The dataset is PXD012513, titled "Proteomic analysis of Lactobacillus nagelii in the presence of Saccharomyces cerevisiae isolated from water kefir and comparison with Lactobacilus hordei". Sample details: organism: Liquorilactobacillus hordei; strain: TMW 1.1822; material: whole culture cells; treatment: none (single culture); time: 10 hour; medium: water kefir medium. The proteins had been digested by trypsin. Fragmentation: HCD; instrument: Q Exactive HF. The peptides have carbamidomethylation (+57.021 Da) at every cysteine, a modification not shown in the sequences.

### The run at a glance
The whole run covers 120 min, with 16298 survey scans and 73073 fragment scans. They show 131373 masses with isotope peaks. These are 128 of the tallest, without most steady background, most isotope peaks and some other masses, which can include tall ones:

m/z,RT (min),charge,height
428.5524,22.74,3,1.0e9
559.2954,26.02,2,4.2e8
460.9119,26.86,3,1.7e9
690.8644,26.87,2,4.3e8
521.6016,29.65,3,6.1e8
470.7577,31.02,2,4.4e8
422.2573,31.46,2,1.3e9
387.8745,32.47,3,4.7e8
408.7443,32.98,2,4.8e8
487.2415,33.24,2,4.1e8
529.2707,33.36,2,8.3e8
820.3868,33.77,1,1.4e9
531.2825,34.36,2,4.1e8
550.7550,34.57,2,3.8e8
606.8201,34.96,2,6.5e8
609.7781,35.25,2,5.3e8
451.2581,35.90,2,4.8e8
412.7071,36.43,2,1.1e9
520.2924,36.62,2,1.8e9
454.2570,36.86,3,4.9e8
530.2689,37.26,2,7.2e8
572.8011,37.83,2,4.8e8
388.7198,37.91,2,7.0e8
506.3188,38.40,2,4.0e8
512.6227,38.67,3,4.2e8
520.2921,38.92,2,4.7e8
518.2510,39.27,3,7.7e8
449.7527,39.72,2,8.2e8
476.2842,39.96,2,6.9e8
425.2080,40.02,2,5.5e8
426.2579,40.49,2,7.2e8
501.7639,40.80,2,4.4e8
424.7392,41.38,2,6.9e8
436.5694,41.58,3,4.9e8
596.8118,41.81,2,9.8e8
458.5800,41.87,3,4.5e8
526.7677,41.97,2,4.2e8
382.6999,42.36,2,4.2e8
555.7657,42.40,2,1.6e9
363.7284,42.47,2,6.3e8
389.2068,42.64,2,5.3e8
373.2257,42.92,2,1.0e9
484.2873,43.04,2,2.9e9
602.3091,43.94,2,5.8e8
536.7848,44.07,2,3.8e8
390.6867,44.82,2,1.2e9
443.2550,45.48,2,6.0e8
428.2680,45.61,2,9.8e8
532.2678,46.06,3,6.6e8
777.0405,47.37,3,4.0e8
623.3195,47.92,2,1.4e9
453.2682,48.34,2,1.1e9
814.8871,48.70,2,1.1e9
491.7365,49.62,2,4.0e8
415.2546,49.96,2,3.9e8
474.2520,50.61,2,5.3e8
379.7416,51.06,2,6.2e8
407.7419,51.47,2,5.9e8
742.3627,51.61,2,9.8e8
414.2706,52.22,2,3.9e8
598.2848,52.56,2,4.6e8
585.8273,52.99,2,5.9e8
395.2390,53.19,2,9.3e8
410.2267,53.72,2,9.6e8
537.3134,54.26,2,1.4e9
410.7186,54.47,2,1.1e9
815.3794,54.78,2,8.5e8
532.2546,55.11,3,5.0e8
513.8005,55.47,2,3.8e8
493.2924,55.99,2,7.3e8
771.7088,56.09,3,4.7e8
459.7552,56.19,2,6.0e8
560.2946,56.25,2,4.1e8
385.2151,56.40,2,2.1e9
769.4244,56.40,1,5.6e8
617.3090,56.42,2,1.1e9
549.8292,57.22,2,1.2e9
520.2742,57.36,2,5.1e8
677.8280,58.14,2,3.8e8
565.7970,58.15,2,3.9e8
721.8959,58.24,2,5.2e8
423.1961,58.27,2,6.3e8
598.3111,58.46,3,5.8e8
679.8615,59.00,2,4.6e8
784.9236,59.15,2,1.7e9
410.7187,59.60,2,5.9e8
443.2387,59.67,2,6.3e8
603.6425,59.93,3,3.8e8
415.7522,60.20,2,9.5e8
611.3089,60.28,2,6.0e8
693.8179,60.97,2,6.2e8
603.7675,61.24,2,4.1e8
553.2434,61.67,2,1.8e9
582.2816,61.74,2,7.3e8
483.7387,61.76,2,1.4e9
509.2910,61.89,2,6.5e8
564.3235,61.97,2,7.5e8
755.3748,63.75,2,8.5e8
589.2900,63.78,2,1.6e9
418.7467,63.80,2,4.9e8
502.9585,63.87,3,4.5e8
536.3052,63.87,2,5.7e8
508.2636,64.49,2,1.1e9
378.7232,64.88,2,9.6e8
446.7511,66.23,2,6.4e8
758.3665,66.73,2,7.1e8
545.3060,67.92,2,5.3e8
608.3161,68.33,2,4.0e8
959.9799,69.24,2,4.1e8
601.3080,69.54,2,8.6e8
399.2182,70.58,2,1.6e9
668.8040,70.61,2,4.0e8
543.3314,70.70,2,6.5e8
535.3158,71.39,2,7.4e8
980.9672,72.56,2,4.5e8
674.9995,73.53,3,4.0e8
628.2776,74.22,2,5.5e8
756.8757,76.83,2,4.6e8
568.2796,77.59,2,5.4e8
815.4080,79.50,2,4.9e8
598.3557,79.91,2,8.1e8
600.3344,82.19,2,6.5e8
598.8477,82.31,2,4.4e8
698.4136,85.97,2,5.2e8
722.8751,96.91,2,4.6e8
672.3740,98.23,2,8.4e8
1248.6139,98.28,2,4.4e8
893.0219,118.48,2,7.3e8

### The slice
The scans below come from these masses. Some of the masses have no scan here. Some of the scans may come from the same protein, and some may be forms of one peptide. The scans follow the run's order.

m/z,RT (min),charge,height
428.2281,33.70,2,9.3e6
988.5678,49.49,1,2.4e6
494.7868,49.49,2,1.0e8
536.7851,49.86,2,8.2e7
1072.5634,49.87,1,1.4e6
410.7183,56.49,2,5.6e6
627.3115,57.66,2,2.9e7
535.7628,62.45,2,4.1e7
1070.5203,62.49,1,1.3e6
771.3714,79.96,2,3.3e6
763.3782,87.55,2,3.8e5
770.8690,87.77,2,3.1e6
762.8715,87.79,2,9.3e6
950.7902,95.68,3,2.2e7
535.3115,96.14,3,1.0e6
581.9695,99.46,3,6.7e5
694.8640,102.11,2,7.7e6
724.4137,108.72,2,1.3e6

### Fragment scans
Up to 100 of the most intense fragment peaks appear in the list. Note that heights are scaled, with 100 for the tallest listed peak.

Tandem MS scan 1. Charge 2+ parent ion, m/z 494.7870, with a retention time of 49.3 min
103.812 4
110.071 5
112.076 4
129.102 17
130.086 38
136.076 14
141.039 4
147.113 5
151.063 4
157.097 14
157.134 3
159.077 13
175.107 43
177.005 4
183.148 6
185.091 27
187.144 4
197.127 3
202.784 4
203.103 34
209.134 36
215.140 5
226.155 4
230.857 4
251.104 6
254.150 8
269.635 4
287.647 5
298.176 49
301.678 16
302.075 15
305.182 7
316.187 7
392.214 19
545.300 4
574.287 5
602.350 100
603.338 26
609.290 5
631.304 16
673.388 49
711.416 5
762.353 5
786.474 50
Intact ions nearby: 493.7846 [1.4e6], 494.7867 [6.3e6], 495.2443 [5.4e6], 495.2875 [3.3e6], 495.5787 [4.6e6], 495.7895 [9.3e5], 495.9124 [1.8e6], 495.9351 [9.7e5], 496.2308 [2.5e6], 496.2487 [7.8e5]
Best match: TTLAPLSSAK - 99%
Protein: Succinate-semialdehyde dehydrogenase (BSQ49_00475, A0A3S6QRG7, Liquorilactobacillus hordei)
Assigned peaks: 129.10 y1-18; 130.09 y1-17; 147.11 y1; 159.08 SA internal; 175.11 a2; 185.09 b2-18; 187.14 TL-28 internal; 197.13 TL-18 internal; 203.10 b2; 215.14 TL internal; 298.18 b3-18; 301.68 y6^2; 305.18 y3; 316.19 b3; 392.21 y4; 602.35 y6; 673.39 y7; 786.47 y8

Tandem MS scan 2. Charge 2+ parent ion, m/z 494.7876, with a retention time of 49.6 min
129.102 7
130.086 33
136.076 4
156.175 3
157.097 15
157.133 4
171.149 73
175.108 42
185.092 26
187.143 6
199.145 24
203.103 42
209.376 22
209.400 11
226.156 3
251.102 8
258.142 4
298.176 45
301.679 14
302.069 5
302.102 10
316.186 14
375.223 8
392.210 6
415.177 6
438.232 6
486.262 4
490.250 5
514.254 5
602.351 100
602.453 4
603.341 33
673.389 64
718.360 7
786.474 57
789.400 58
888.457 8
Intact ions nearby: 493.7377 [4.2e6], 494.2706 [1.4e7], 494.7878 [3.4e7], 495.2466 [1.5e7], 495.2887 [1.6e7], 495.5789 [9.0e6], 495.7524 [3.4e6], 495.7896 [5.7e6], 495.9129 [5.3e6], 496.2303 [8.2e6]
Same precursor as scan 1 and at about the same time. The peaks in common include scan 1's b2, b3, y4, y6, y6^2, y7 and y8.
Best match: TTLAPLSSAK - 90%
Protein: Succinate-semialdehyde dehydrogenase (BSQ49_00475, A0A3S6QRG7, Liquorilactobacillus hordei)
Assigned peaks: 129.10 y1-18; 130.09 y1-17; 175.11 a2; 185.09 b2-18; 203.10 b2; 298.18 b3-18; 301.68 y6^2; 316.19 b3; 392.21 y4; 602.35 y6; 673.39 y7; 786.47 y8

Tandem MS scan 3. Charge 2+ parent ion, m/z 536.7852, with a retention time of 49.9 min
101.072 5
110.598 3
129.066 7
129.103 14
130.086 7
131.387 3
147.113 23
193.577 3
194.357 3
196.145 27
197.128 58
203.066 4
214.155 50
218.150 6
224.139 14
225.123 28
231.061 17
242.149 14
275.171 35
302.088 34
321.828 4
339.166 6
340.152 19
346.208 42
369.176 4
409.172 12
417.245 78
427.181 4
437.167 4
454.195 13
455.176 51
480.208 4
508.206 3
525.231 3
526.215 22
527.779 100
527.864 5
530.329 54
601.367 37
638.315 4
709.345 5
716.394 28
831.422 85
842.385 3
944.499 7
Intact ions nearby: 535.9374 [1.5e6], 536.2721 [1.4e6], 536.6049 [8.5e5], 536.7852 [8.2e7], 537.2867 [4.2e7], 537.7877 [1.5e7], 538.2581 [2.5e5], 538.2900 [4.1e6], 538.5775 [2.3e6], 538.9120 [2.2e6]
Best match: QLDDALAAGAK - 99%
Protein: Succinate-semialdehyde dehydrogenase (BSQ49_00475, A0A3S6QRG7, Liquorilactobacillus hordei)
Assigned peaks: 101.07 a1; 129.07 AG internal; 129.10 y1-18; 130.09 y1-17; 147.11 y1; 203.07 DD-28 internal; 214.16 a2; 218.15 y2; 224.14 b2-18; 225.12 b2-17; 231.06 DD internal; 242.15 b2; 275.17 y3; 339.17 b3-18; 340.15 b3-17; 346.21 y4; 417.25 y5; 454.20 b4-18; 455.18 b4-17; 525.23 b5-18; 526.22 b5-17; 527.78 prec-18^2; 530.33 y6; 601.37 y7; 638.32 b6-18; 709.35 b7-18; 716.39 y8; 831.42 y9; 944.50 y10

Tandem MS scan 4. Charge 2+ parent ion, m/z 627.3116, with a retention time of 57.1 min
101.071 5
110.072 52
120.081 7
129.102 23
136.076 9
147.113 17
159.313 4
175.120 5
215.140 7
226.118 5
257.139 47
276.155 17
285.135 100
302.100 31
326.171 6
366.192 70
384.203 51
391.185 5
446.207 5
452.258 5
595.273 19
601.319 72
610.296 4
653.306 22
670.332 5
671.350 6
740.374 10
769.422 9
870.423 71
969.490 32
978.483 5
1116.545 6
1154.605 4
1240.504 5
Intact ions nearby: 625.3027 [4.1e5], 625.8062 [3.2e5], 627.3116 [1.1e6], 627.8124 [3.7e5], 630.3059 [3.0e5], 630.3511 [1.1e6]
Best match: HFVPGDPLDEK - 99%
Protein: Succinate-semialdehyde dehydrogenase (BSQ49_00475, A0A3S6QRG7, Liquorilactobacillus hordei)
Assigned peaks: 110.07 imm(H); 120.08 imm(F); 129.10 y1-18; 147.11 y1; 257.14 a2; 276.16 y2; 285.14 b2; 326.17 DPL internal; 366.19 b3-18; 384.20 b3; 391.19 y3; 595.27 PGDPLD internal; 601.32 y5; 653.31 b6; 870.42 y8; 969.49 y9

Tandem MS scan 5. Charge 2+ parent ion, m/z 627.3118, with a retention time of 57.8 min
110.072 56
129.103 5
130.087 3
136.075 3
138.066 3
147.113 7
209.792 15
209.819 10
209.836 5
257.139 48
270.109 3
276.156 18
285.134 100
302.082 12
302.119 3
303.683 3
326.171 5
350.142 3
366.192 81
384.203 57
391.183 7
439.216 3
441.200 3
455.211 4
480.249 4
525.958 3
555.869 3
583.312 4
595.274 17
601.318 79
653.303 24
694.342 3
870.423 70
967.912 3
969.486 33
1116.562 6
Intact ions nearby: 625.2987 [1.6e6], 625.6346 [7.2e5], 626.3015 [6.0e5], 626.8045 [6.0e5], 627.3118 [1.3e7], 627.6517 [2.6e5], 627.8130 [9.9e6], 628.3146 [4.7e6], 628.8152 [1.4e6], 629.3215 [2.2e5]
The same precursor as scan 4. Shared peaks include that scan's b3, b6, y1, y2, y3, y5, y8 and y9.
Best match: HFVPGDPLDEK - 99%
Protein: Succinate-semialdehyde dehydrogenase (BSQ49_00475, A0A3S6QRG7, Liquorilactobacillus hordei)
Assigned peaks: 110.07 imm(H); 129.10 y1-18; 130.09 y1-17; 147.11 y1; 257.14 a2; 270.11 PGD internal; 276.16 y2; 285.13 b2; 326.17 DPL internal; 366.19 b3-18; 384.20 b3; 391.18 y3; 441.20 DPLD internal; 455.21 PLDE internal; 480.25 PGDPL internal; 583.31 y5-18; 595.27 PGDPLD internal; 601.32 y5; 653.30 b6; 870.42 y8; 969.49 y9; 1116.56 y10

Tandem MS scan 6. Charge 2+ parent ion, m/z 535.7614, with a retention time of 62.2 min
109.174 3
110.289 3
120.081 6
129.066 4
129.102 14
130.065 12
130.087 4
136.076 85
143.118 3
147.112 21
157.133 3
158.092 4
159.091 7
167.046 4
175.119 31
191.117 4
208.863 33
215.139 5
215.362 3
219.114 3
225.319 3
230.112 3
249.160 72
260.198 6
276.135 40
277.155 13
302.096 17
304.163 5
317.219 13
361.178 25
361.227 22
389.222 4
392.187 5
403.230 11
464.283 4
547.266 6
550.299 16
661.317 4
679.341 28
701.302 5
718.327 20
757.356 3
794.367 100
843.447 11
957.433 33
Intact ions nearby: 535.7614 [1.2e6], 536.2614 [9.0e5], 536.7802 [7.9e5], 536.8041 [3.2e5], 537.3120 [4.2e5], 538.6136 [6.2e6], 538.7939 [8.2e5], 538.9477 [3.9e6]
Best match: LYDEFVER - 99%
Protein: Succinate-semialdehyde dehydrogenase (BSQ49_00475, A0A3S6QRG7, Liquorilactobacillus hordei)
Assigned peaks: 120.08 imm(F); 136.08 imm(Y); 158.09 y1-17; 175.12 y1; 249.16 a2; 277.16 b2; 304.16 y2; 392.19 b3; 403.23 y3; 550.30 y4; 679.34 y5; 794.37 y6; 957.43 y7

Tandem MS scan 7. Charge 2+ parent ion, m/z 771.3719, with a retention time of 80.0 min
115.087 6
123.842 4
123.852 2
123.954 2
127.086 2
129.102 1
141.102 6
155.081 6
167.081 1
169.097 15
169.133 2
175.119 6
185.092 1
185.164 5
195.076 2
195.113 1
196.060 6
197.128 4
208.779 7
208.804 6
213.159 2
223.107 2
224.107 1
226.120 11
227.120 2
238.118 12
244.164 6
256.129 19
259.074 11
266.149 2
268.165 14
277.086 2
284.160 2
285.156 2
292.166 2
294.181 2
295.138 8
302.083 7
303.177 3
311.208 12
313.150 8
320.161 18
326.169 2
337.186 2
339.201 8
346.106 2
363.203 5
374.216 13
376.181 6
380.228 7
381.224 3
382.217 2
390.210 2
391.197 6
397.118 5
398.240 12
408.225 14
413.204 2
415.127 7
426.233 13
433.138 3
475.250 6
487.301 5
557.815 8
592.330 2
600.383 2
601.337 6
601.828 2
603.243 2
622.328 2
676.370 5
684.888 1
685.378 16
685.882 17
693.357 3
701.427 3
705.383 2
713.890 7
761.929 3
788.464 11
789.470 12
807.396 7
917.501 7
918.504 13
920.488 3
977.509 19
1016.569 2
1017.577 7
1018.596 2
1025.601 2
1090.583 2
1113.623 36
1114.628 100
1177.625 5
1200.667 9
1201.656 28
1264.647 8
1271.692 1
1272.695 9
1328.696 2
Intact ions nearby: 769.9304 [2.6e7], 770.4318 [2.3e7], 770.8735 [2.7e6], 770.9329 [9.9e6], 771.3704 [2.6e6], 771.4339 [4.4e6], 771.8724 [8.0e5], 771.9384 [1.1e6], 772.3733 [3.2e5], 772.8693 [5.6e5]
Best match: EM(+15.99)SSLGLNAFVNDK at M+1 - 90%
Protein: Succinate-semialdehyde dehydrogenase (BSQ49_00475, A0A3S6QRG7, Liquorilactobacillus hordei)
Assigned peaks: 129.10 y1-18; 259.07 b2-18; 277.09 b2; 346.11 b3-18; 376.18 y3; 433.14 b4-18; 475.25 y4; 603.24 b6-18; 622.33 y5; 693.36 y6; 807.40 y7; 920.49 y8; 977.51 y9; 1090.58 y10; 1177.63 y11; 1264.65 y12

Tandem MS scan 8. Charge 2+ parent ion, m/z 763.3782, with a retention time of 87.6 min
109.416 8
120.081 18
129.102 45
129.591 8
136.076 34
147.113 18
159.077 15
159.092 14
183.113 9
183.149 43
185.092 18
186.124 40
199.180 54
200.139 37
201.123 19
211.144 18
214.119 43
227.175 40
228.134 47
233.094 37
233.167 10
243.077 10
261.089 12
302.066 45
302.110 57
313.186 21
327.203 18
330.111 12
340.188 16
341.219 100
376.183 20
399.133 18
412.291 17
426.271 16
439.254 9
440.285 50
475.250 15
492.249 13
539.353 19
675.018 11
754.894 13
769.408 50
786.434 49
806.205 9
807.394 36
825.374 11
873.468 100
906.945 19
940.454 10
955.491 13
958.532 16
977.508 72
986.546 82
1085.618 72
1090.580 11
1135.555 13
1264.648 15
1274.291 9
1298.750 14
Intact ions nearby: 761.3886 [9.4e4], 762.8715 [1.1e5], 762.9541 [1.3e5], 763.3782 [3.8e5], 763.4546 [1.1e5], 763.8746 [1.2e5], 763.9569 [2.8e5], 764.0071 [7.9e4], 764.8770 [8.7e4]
Best match: EMSSLGLNAFVNDK at M+1 - 90%
Protein: Succinate-semialdehyde dehydrogenase (BSQ49_00475, A0A3S6QRG7, Liquorilactobacillus hordei)
Assigned peaks: 120.08 imm(F); 129.10 y1-18; 147.11 y1; 233.09 a2; 243.08 b2-18; 261.09 b2; 330.11 b3-18; 376.18 y3; 475.25 y4; 807.39 y7; 977.51 y9; 1090.58 y10; 1264.65 y12

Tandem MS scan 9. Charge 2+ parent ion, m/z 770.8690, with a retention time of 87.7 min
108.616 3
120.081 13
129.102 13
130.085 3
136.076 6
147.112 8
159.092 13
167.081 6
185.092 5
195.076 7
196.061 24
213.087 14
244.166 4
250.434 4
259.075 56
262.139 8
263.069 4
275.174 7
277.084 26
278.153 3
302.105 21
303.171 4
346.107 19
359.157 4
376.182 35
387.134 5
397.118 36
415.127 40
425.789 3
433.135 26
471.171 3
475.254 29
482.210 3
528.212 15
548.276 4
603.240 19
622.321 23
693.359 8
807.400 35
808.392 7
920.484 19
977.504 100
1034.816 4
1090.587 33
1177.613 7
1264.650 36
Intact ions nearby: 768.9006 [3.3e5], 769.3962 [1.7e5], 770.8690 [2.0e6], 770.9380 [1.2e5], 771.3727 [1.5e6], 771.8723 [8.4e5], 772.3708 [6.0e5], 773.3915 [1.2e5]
Best match: EM(+15.99)SSLGLNAFVNDK - 99%
Protein: Succinate-semialdehyde dehydrogenase (BSQ49_00475, A0A3S6QRG7, Liquorilactobacillus hordei)
Assigned peaks: 120.08 imm(F); 129.10 y1-18; 130.09 y1-17; 147.11 y1; 213.09 b2-64; 259.08 b2-18; 262.14 y2; 277.08 b2; 346.11 b3-18; 359.16 y3-17; 376.18 y3; 433.14 b4-18; 475.25 y4; 603.24 b6-18; 622.32 y5; 693.36 y6; 807.40 y7; 920.48 y8; 977.50 y9; 1090.59 y10; 1177.61 y11; 1264.65 y12

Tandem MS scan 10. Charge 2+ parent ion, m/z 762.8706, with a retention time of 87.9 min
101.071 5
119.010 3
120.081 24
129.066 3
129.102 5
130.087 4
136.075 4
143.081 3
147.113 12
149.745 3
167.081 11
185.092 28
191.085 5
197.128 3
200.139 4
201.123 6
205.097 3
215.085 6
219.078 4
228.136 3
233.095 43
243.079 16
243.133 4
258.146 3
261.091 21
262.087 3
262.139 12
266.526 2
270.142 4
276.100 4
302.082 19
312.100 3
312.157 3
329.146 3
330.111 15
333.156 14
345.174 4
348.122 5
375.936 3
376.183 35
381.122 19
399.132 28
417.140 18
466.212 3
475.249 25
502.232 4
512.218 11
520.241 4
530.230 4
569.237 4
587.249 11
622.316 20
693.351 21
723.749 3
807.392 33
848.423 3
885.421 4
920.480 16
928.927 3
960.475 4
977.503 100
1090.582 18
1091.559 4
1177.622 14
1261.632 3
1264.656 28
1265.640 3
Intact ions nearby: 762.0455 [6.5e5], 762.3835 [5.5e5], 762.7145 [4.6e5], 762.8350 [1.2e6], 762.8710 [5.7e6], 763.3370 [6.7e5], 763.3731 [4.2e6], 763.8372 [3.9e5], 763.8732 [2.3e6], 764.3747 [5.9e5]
Compared with scan 9, this peptide measures about 16.00 Da lighter. Recurring here: that scan's y5, y6, y7, y8, y9, y10, y11 and y12. Moved by the same mass: scan 9's b2 to 261.09.
Best match: EMSSLGLNAFVNDK - 99%
Protein: Succinate-semialdehyde dehydrogenase (BSQ49_00475, A0A3S6QRG7, Liquorilactobacillus hordei)
Assigned peaks: 120.08 imm(F); 129.10 y1-18; 130.09 y1-17; 147.11 y1; 191.09 MS-28 internal; 201.12 SL internal; 219.08 MS internal; 233.10 a2; 243.08 b2-18; 258.15 SLG internal; 261.09 b2; 262.14 y2; 329.15 VND internal; 330.11 b3-18; 333.16 NAF internal; 345.17 SSLG internal; 348.12 b3; 376.18 y3; 417.14 b4-18; 475.25 y4; 530.23 b5-18; 587.25 b6-18; 622.32 y5; 693.35 y6; 807.39 y7; 885.42 b9-18; 920.48 y8; 960.48 y9-17; 977.50 y9; 1090.58 y10; 1177.62 y11; 1264.66 y12

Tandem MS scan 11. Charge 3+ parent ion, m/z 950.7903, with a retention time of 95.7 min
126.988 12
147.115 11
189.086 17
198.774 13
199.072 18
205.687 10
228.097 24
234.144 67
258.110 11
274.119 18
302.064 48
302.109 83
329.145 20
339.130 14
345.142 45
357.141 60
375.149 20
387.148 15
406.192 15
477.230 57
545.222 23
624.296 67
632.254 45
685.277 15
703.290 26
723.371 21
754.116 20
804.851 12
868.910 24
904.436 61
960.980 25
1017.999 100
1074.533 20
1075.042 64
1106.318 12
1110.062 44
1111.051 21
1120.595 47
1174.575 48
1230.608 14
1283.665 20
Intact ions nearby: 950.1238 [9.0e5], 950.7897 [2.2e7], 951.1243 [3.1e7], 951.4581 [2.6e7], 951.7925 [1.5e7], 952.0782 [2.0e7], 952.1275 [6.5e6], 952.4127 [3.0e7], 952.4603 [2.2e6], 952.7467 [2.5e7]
Best match: ASSEQEAINIANDSHYGLGGIVFAGDSK - 99%
Protein: Succinate-semialdehyde dehydrogenase (BSQ49_00475, A0A3S6QRG7, Liquorilactobacillus hordei)
Assigned peaks: 147.12 y1; 228.10 b3-18; 234.14 y2; 258.11 EQ internal; 329.15 QEA internal; 345.14 SEQ internal; 357.14 b4-18; 375.15 b4; 387.15 EQE internal; 406.19 y4; 477.23 y5; 624.30 y6; 632.25 b6; 685.28 b7-18; 703.29 b7; 723.37 y7; 868.91 y17^2; 904.44 y18^2; 960.98 y19^2; 1018.00 y20^2; 1074.53 y21^2; 1110.06 y22^2; 1120.60 y12; 1174.58 y23^2; 1283.67 y13

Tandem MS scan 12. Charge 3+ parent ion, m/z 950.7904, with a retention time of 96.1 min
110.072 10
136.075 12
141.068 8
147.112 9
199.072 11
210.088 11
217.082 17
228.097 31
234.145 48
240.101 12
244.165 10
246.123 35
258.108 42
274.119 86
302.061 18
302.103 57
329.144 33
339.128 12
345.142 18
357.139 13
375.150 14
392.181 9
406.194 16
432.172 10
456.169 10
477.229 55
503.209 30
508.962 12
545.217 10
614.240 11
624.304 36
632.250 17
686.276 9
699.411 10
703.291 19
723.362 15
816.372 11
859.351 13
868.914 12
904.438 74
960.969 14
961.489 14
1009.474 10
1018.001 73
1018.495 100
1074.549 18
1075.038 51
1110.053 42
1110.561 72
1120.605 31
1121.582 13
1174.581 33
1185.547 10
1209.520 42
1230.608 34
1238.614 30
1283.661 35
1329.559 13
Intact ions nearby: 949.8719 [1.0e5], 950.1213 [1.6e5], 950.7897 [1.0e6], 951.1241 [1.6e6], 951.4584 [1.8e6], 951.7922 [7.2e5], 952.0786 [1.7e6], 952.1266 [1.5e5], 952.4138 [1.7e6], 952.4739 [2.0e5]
The same precursor as scan 11 and at about the same time. Shared peaks include that scan's y13, y17^2, y18^2, y19^2, y20^2, y21^2, y22^2 and y23^2.
Best match: ASSEQEAINIANDSHYGLGGIVFAGDSK - 99%
Protein: Succinate-semialdehyde dehydrogenase (BSQ49_00475, A0A3S6QRG7, Liquorilactobacillus hordei)
Assigned peaks: 110.07 imm(H); 136.08 imm(Y); 141.07 b2-18; 147.11 y1; 199.07 SE-18 internal; 217.08 SE internal; 228.10 b3-18; 234.15 y2; 258.11 EQ internal; 329.14 QEA internal; 345.14 SEQ internal; 357.14 b4-18; 375.15 b4; 406.19 y4; 432.17 SSEQ internal; 477.23 y5; 503.21 b5; 614.24 b6-18; 624.30 y6; 632.25 b6; 703.29 b7; 723.36 y7; 816.37 b8; 868.91 y17^2; 904.44 y18^2; 960.97 y19^2; 1009.47 y20-17^2; 1018.00 y20^2; 1018.50 y20^2 M+1; 1074.55 y21^2; 1110.05 y22^2; 1110.56 y22^2 M+1; 1120.61 y12; 1174.58 y23^2; 1238.61 y24^2; 1283.66 y13

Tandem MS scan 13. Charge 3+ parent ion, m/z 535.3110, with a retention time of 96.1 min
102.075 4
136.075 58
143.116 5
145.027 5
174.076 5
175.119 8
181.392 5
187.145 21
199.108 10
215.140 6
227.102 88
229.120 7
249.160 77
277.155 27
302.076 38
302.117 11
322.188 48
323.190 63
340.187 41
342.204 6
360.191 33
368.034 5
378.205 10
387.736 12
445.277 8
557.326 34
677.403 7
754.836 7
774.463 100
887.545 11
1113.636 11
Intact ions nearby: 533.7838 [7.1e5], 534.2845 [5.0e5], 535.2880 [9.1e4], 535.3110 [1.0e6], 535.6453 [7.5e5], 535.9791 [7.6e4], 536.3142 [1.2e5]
Best match: LYTLPEIPFGGIKR - 75%; else LYTLPELPFGGIKR - 25%
Protein: Succinate-semialdehyde dehydrogenase (BSQ49_00475, A0A3S6QRG7, Liquorilactobacillus hordei)
Assigned peaks (first sequence): 136.08 imm(Y); 175.12 y1; 187.15 TL-28 internal; 199.11 PE-28 internal; 215.14 TL internal; 227.10 PE internal; 249.16 a2; 277.16 b2; 340.19 LPE internal; 360.19 b3-18; 378.21 b3; 387.74 y7^2; 557.33 y10^2; 677.40 y6; 774.46 y7; 887.55 y8; 1113.64 y10

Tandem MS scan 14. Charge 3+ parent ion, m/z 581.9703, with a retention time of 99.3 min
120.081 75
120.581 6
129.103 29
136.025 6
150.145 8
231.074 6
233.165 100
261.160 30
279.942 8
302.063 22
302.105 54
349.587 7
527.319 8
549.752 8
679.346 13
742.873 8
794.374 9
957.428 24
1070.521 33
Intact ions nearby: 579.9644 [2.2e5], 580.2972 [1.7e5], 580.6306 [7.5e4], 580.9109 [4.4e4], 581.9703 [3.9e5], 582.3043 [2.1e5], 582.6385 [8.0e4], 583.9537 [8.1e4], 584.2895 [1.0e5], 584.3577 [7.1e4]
Relative to scan 6, the neutral mass is about 673.38 Da heavier. The peaks in common include that scan's y5, y6 and y7.
Best match: FIVADKLYDEFVER - 90%
Protein: Succinate-semialdehyde dehydrogenase (BSQ49_00475, A0A3S6QRG7, Liquorilactobacillus hordei)
Assigned peaks: 120.08 imm(F); 233.17 a2; 261.16 b2; 679.35 y5; 794.37 y6; 957.43 y7; 1070.52 y8

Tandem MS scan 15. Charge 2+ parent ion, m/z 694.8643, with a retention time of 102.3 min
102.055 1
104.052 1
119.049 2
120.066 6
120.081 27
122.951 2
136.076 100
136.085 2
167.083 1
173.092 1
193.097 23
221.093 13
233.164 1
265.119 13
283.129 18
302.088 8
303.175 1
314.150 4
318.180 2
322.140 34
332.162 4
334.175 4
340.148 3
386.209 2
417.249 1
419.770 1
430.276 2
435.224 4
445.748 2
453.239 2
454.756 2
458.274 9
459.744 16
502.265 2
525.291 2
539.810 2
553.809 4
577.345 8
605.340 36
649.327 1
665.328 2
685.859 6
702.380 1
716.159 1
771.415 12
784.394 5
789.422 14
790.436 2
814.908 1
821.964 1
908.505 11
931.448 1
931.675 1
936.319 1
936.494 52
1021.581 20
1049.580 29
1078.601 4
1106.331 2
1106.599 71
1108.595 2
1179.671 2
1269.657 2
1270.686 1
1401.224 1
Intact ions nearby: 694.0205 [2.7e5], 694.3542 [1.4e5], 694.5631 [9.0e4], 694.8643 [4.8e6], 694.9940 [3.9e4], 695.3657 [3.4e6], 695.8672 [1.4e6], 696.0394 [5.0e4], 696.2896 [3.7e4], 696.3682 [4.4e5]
Best match: none found

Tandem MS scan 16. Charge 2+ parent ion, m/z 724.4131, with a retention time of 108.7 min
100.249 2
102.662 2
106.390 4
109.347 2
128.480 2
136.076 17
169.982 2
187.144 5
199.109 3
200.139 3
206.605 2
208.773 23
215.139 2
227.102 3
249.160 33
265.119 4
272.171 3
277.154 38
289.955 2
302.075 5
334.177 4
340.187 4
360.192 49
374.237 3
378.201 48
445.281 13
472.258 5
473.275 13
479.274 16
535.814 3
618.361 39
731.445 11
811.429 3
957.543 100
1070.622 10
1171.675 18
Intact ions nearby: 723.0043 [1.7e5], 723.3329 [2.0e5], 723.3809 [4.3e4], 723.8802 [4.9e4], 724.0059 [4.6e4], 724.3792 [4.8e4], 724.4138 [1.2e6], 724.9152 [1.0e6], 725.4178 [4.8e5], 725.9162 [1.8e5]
Best match: LYTLPEIPFGGIK - 75%; else LYTLPELPFGGIK - 25%
Protein: Succinate-semialdehyde dehydrogenase (BSQ49_00475, A0A3S6QRG7, Liquorilactobacillus hordei)
Assigned peaks (first sequence): 136.08 imm(Y); 187.14 TL-28 internal; 199.11 PE-28 internal; 215.14 TL internal; 227.10 PE internal; 249.16 a2; 265.12 YT internal; 277.15 b2; 340.19 LPE internal; 360.19 b3-18; 374.24 y4; 378.20 b3; 472.26 PFGGI internal; 473.28 b4-18; 479.27 y9^2; 535.81 y10^2; 618.36 y6; 731.45 y7; 957.54 y9; 1070.62 y10; 1171.68 y11

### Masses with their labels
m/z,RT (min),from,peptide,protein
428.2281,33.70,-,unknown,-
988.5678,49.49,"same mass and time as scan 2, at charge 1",TTLAPLSSAK,Succinate-semialdehyde dehydrogenase (A0A3S6QRG7)
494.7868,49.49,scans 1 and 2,TTLAPLSSAK,Succinate-semialdehyde dehydrogenase (A0A3S6QRG7)
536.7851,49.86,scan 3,QLDDALAAGAK,Succinate-semialdehyde dehydrogenase (A0A3S6QRG7)
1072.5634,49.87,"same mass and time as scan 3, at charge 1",QLDDALAAGAK,Succinate-semialdehyde dehydrogenase (A0A3S6QRG7)
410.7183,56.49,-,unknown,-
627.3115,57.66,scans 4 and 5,HFVPGDPLDEK,Succinate-semialdehyde dehydrogenase (A0A3S6QRG7)
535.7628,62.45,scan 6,LYDEFVER,Succinate-semialdehyde dehydrogenase (A0A3S6QRG7)
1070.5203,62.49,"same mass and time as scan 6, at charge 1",LYDEFVER,Succinate-semialdehyde dehydrogenase (A0A3S6QRG7)
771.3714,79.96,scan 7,EM(+15.99)SSLGLNAFVNDK at M+1,Succinate-semialdehyde dehydrogenase (A0A3S6QRG7)
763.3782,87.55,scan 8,EMSSLGLNAFVNDK at M+1,Succinate-semialdehyde dehydrogenase (A0A3S6QRG7)
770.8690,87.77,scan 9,EM(+15.99)SSLGLNAFVNDK,Succinate-semialdehyde dehydrogenase (A0A3S6QRG7)
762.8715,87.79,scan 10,EMSSLGLNAFVNDK,Succinate-semialdehyde dehydrogenase (A0A3S6QRG7)
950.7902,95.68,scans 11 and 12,ASSEQEAINIANDSHYGLGGIVFAGDSK,Succinate-semialdehyde dehydrogenase (A0A3S6QRG7)
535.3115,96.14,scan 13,LYTLPEIPFGGIKR (I or L uncertain),Succinate-semialdehyde dehydrogenase (A0A3S6QRG7)
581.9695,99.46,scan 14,FIVADKLYDEFVER,Succinate-semialdehyde dehydrogenase (A0A3S6QRG7)
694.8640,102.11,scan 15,unknown,-
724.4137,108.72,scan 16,LYTLPEIPFGGIK (I or L uncertain),Succinate-semialdehyde dehydrogenase (A0A3S6QRG7)

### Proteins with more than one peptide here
- Scans 1, 2, 3, 4, 5, 6, 7, 8, 9, 10, 11, 12, 13, 14 and 16: 9 peptides of Succinate-semialdehyde dehydrogenase (BSQ49_00475, A0A3S6QRG7, Liquorilactobacillus hordei). These scans cover residues 268-281, 288-308, 316-326, 370-397, 417-430 and 436-449 of its 467 residues.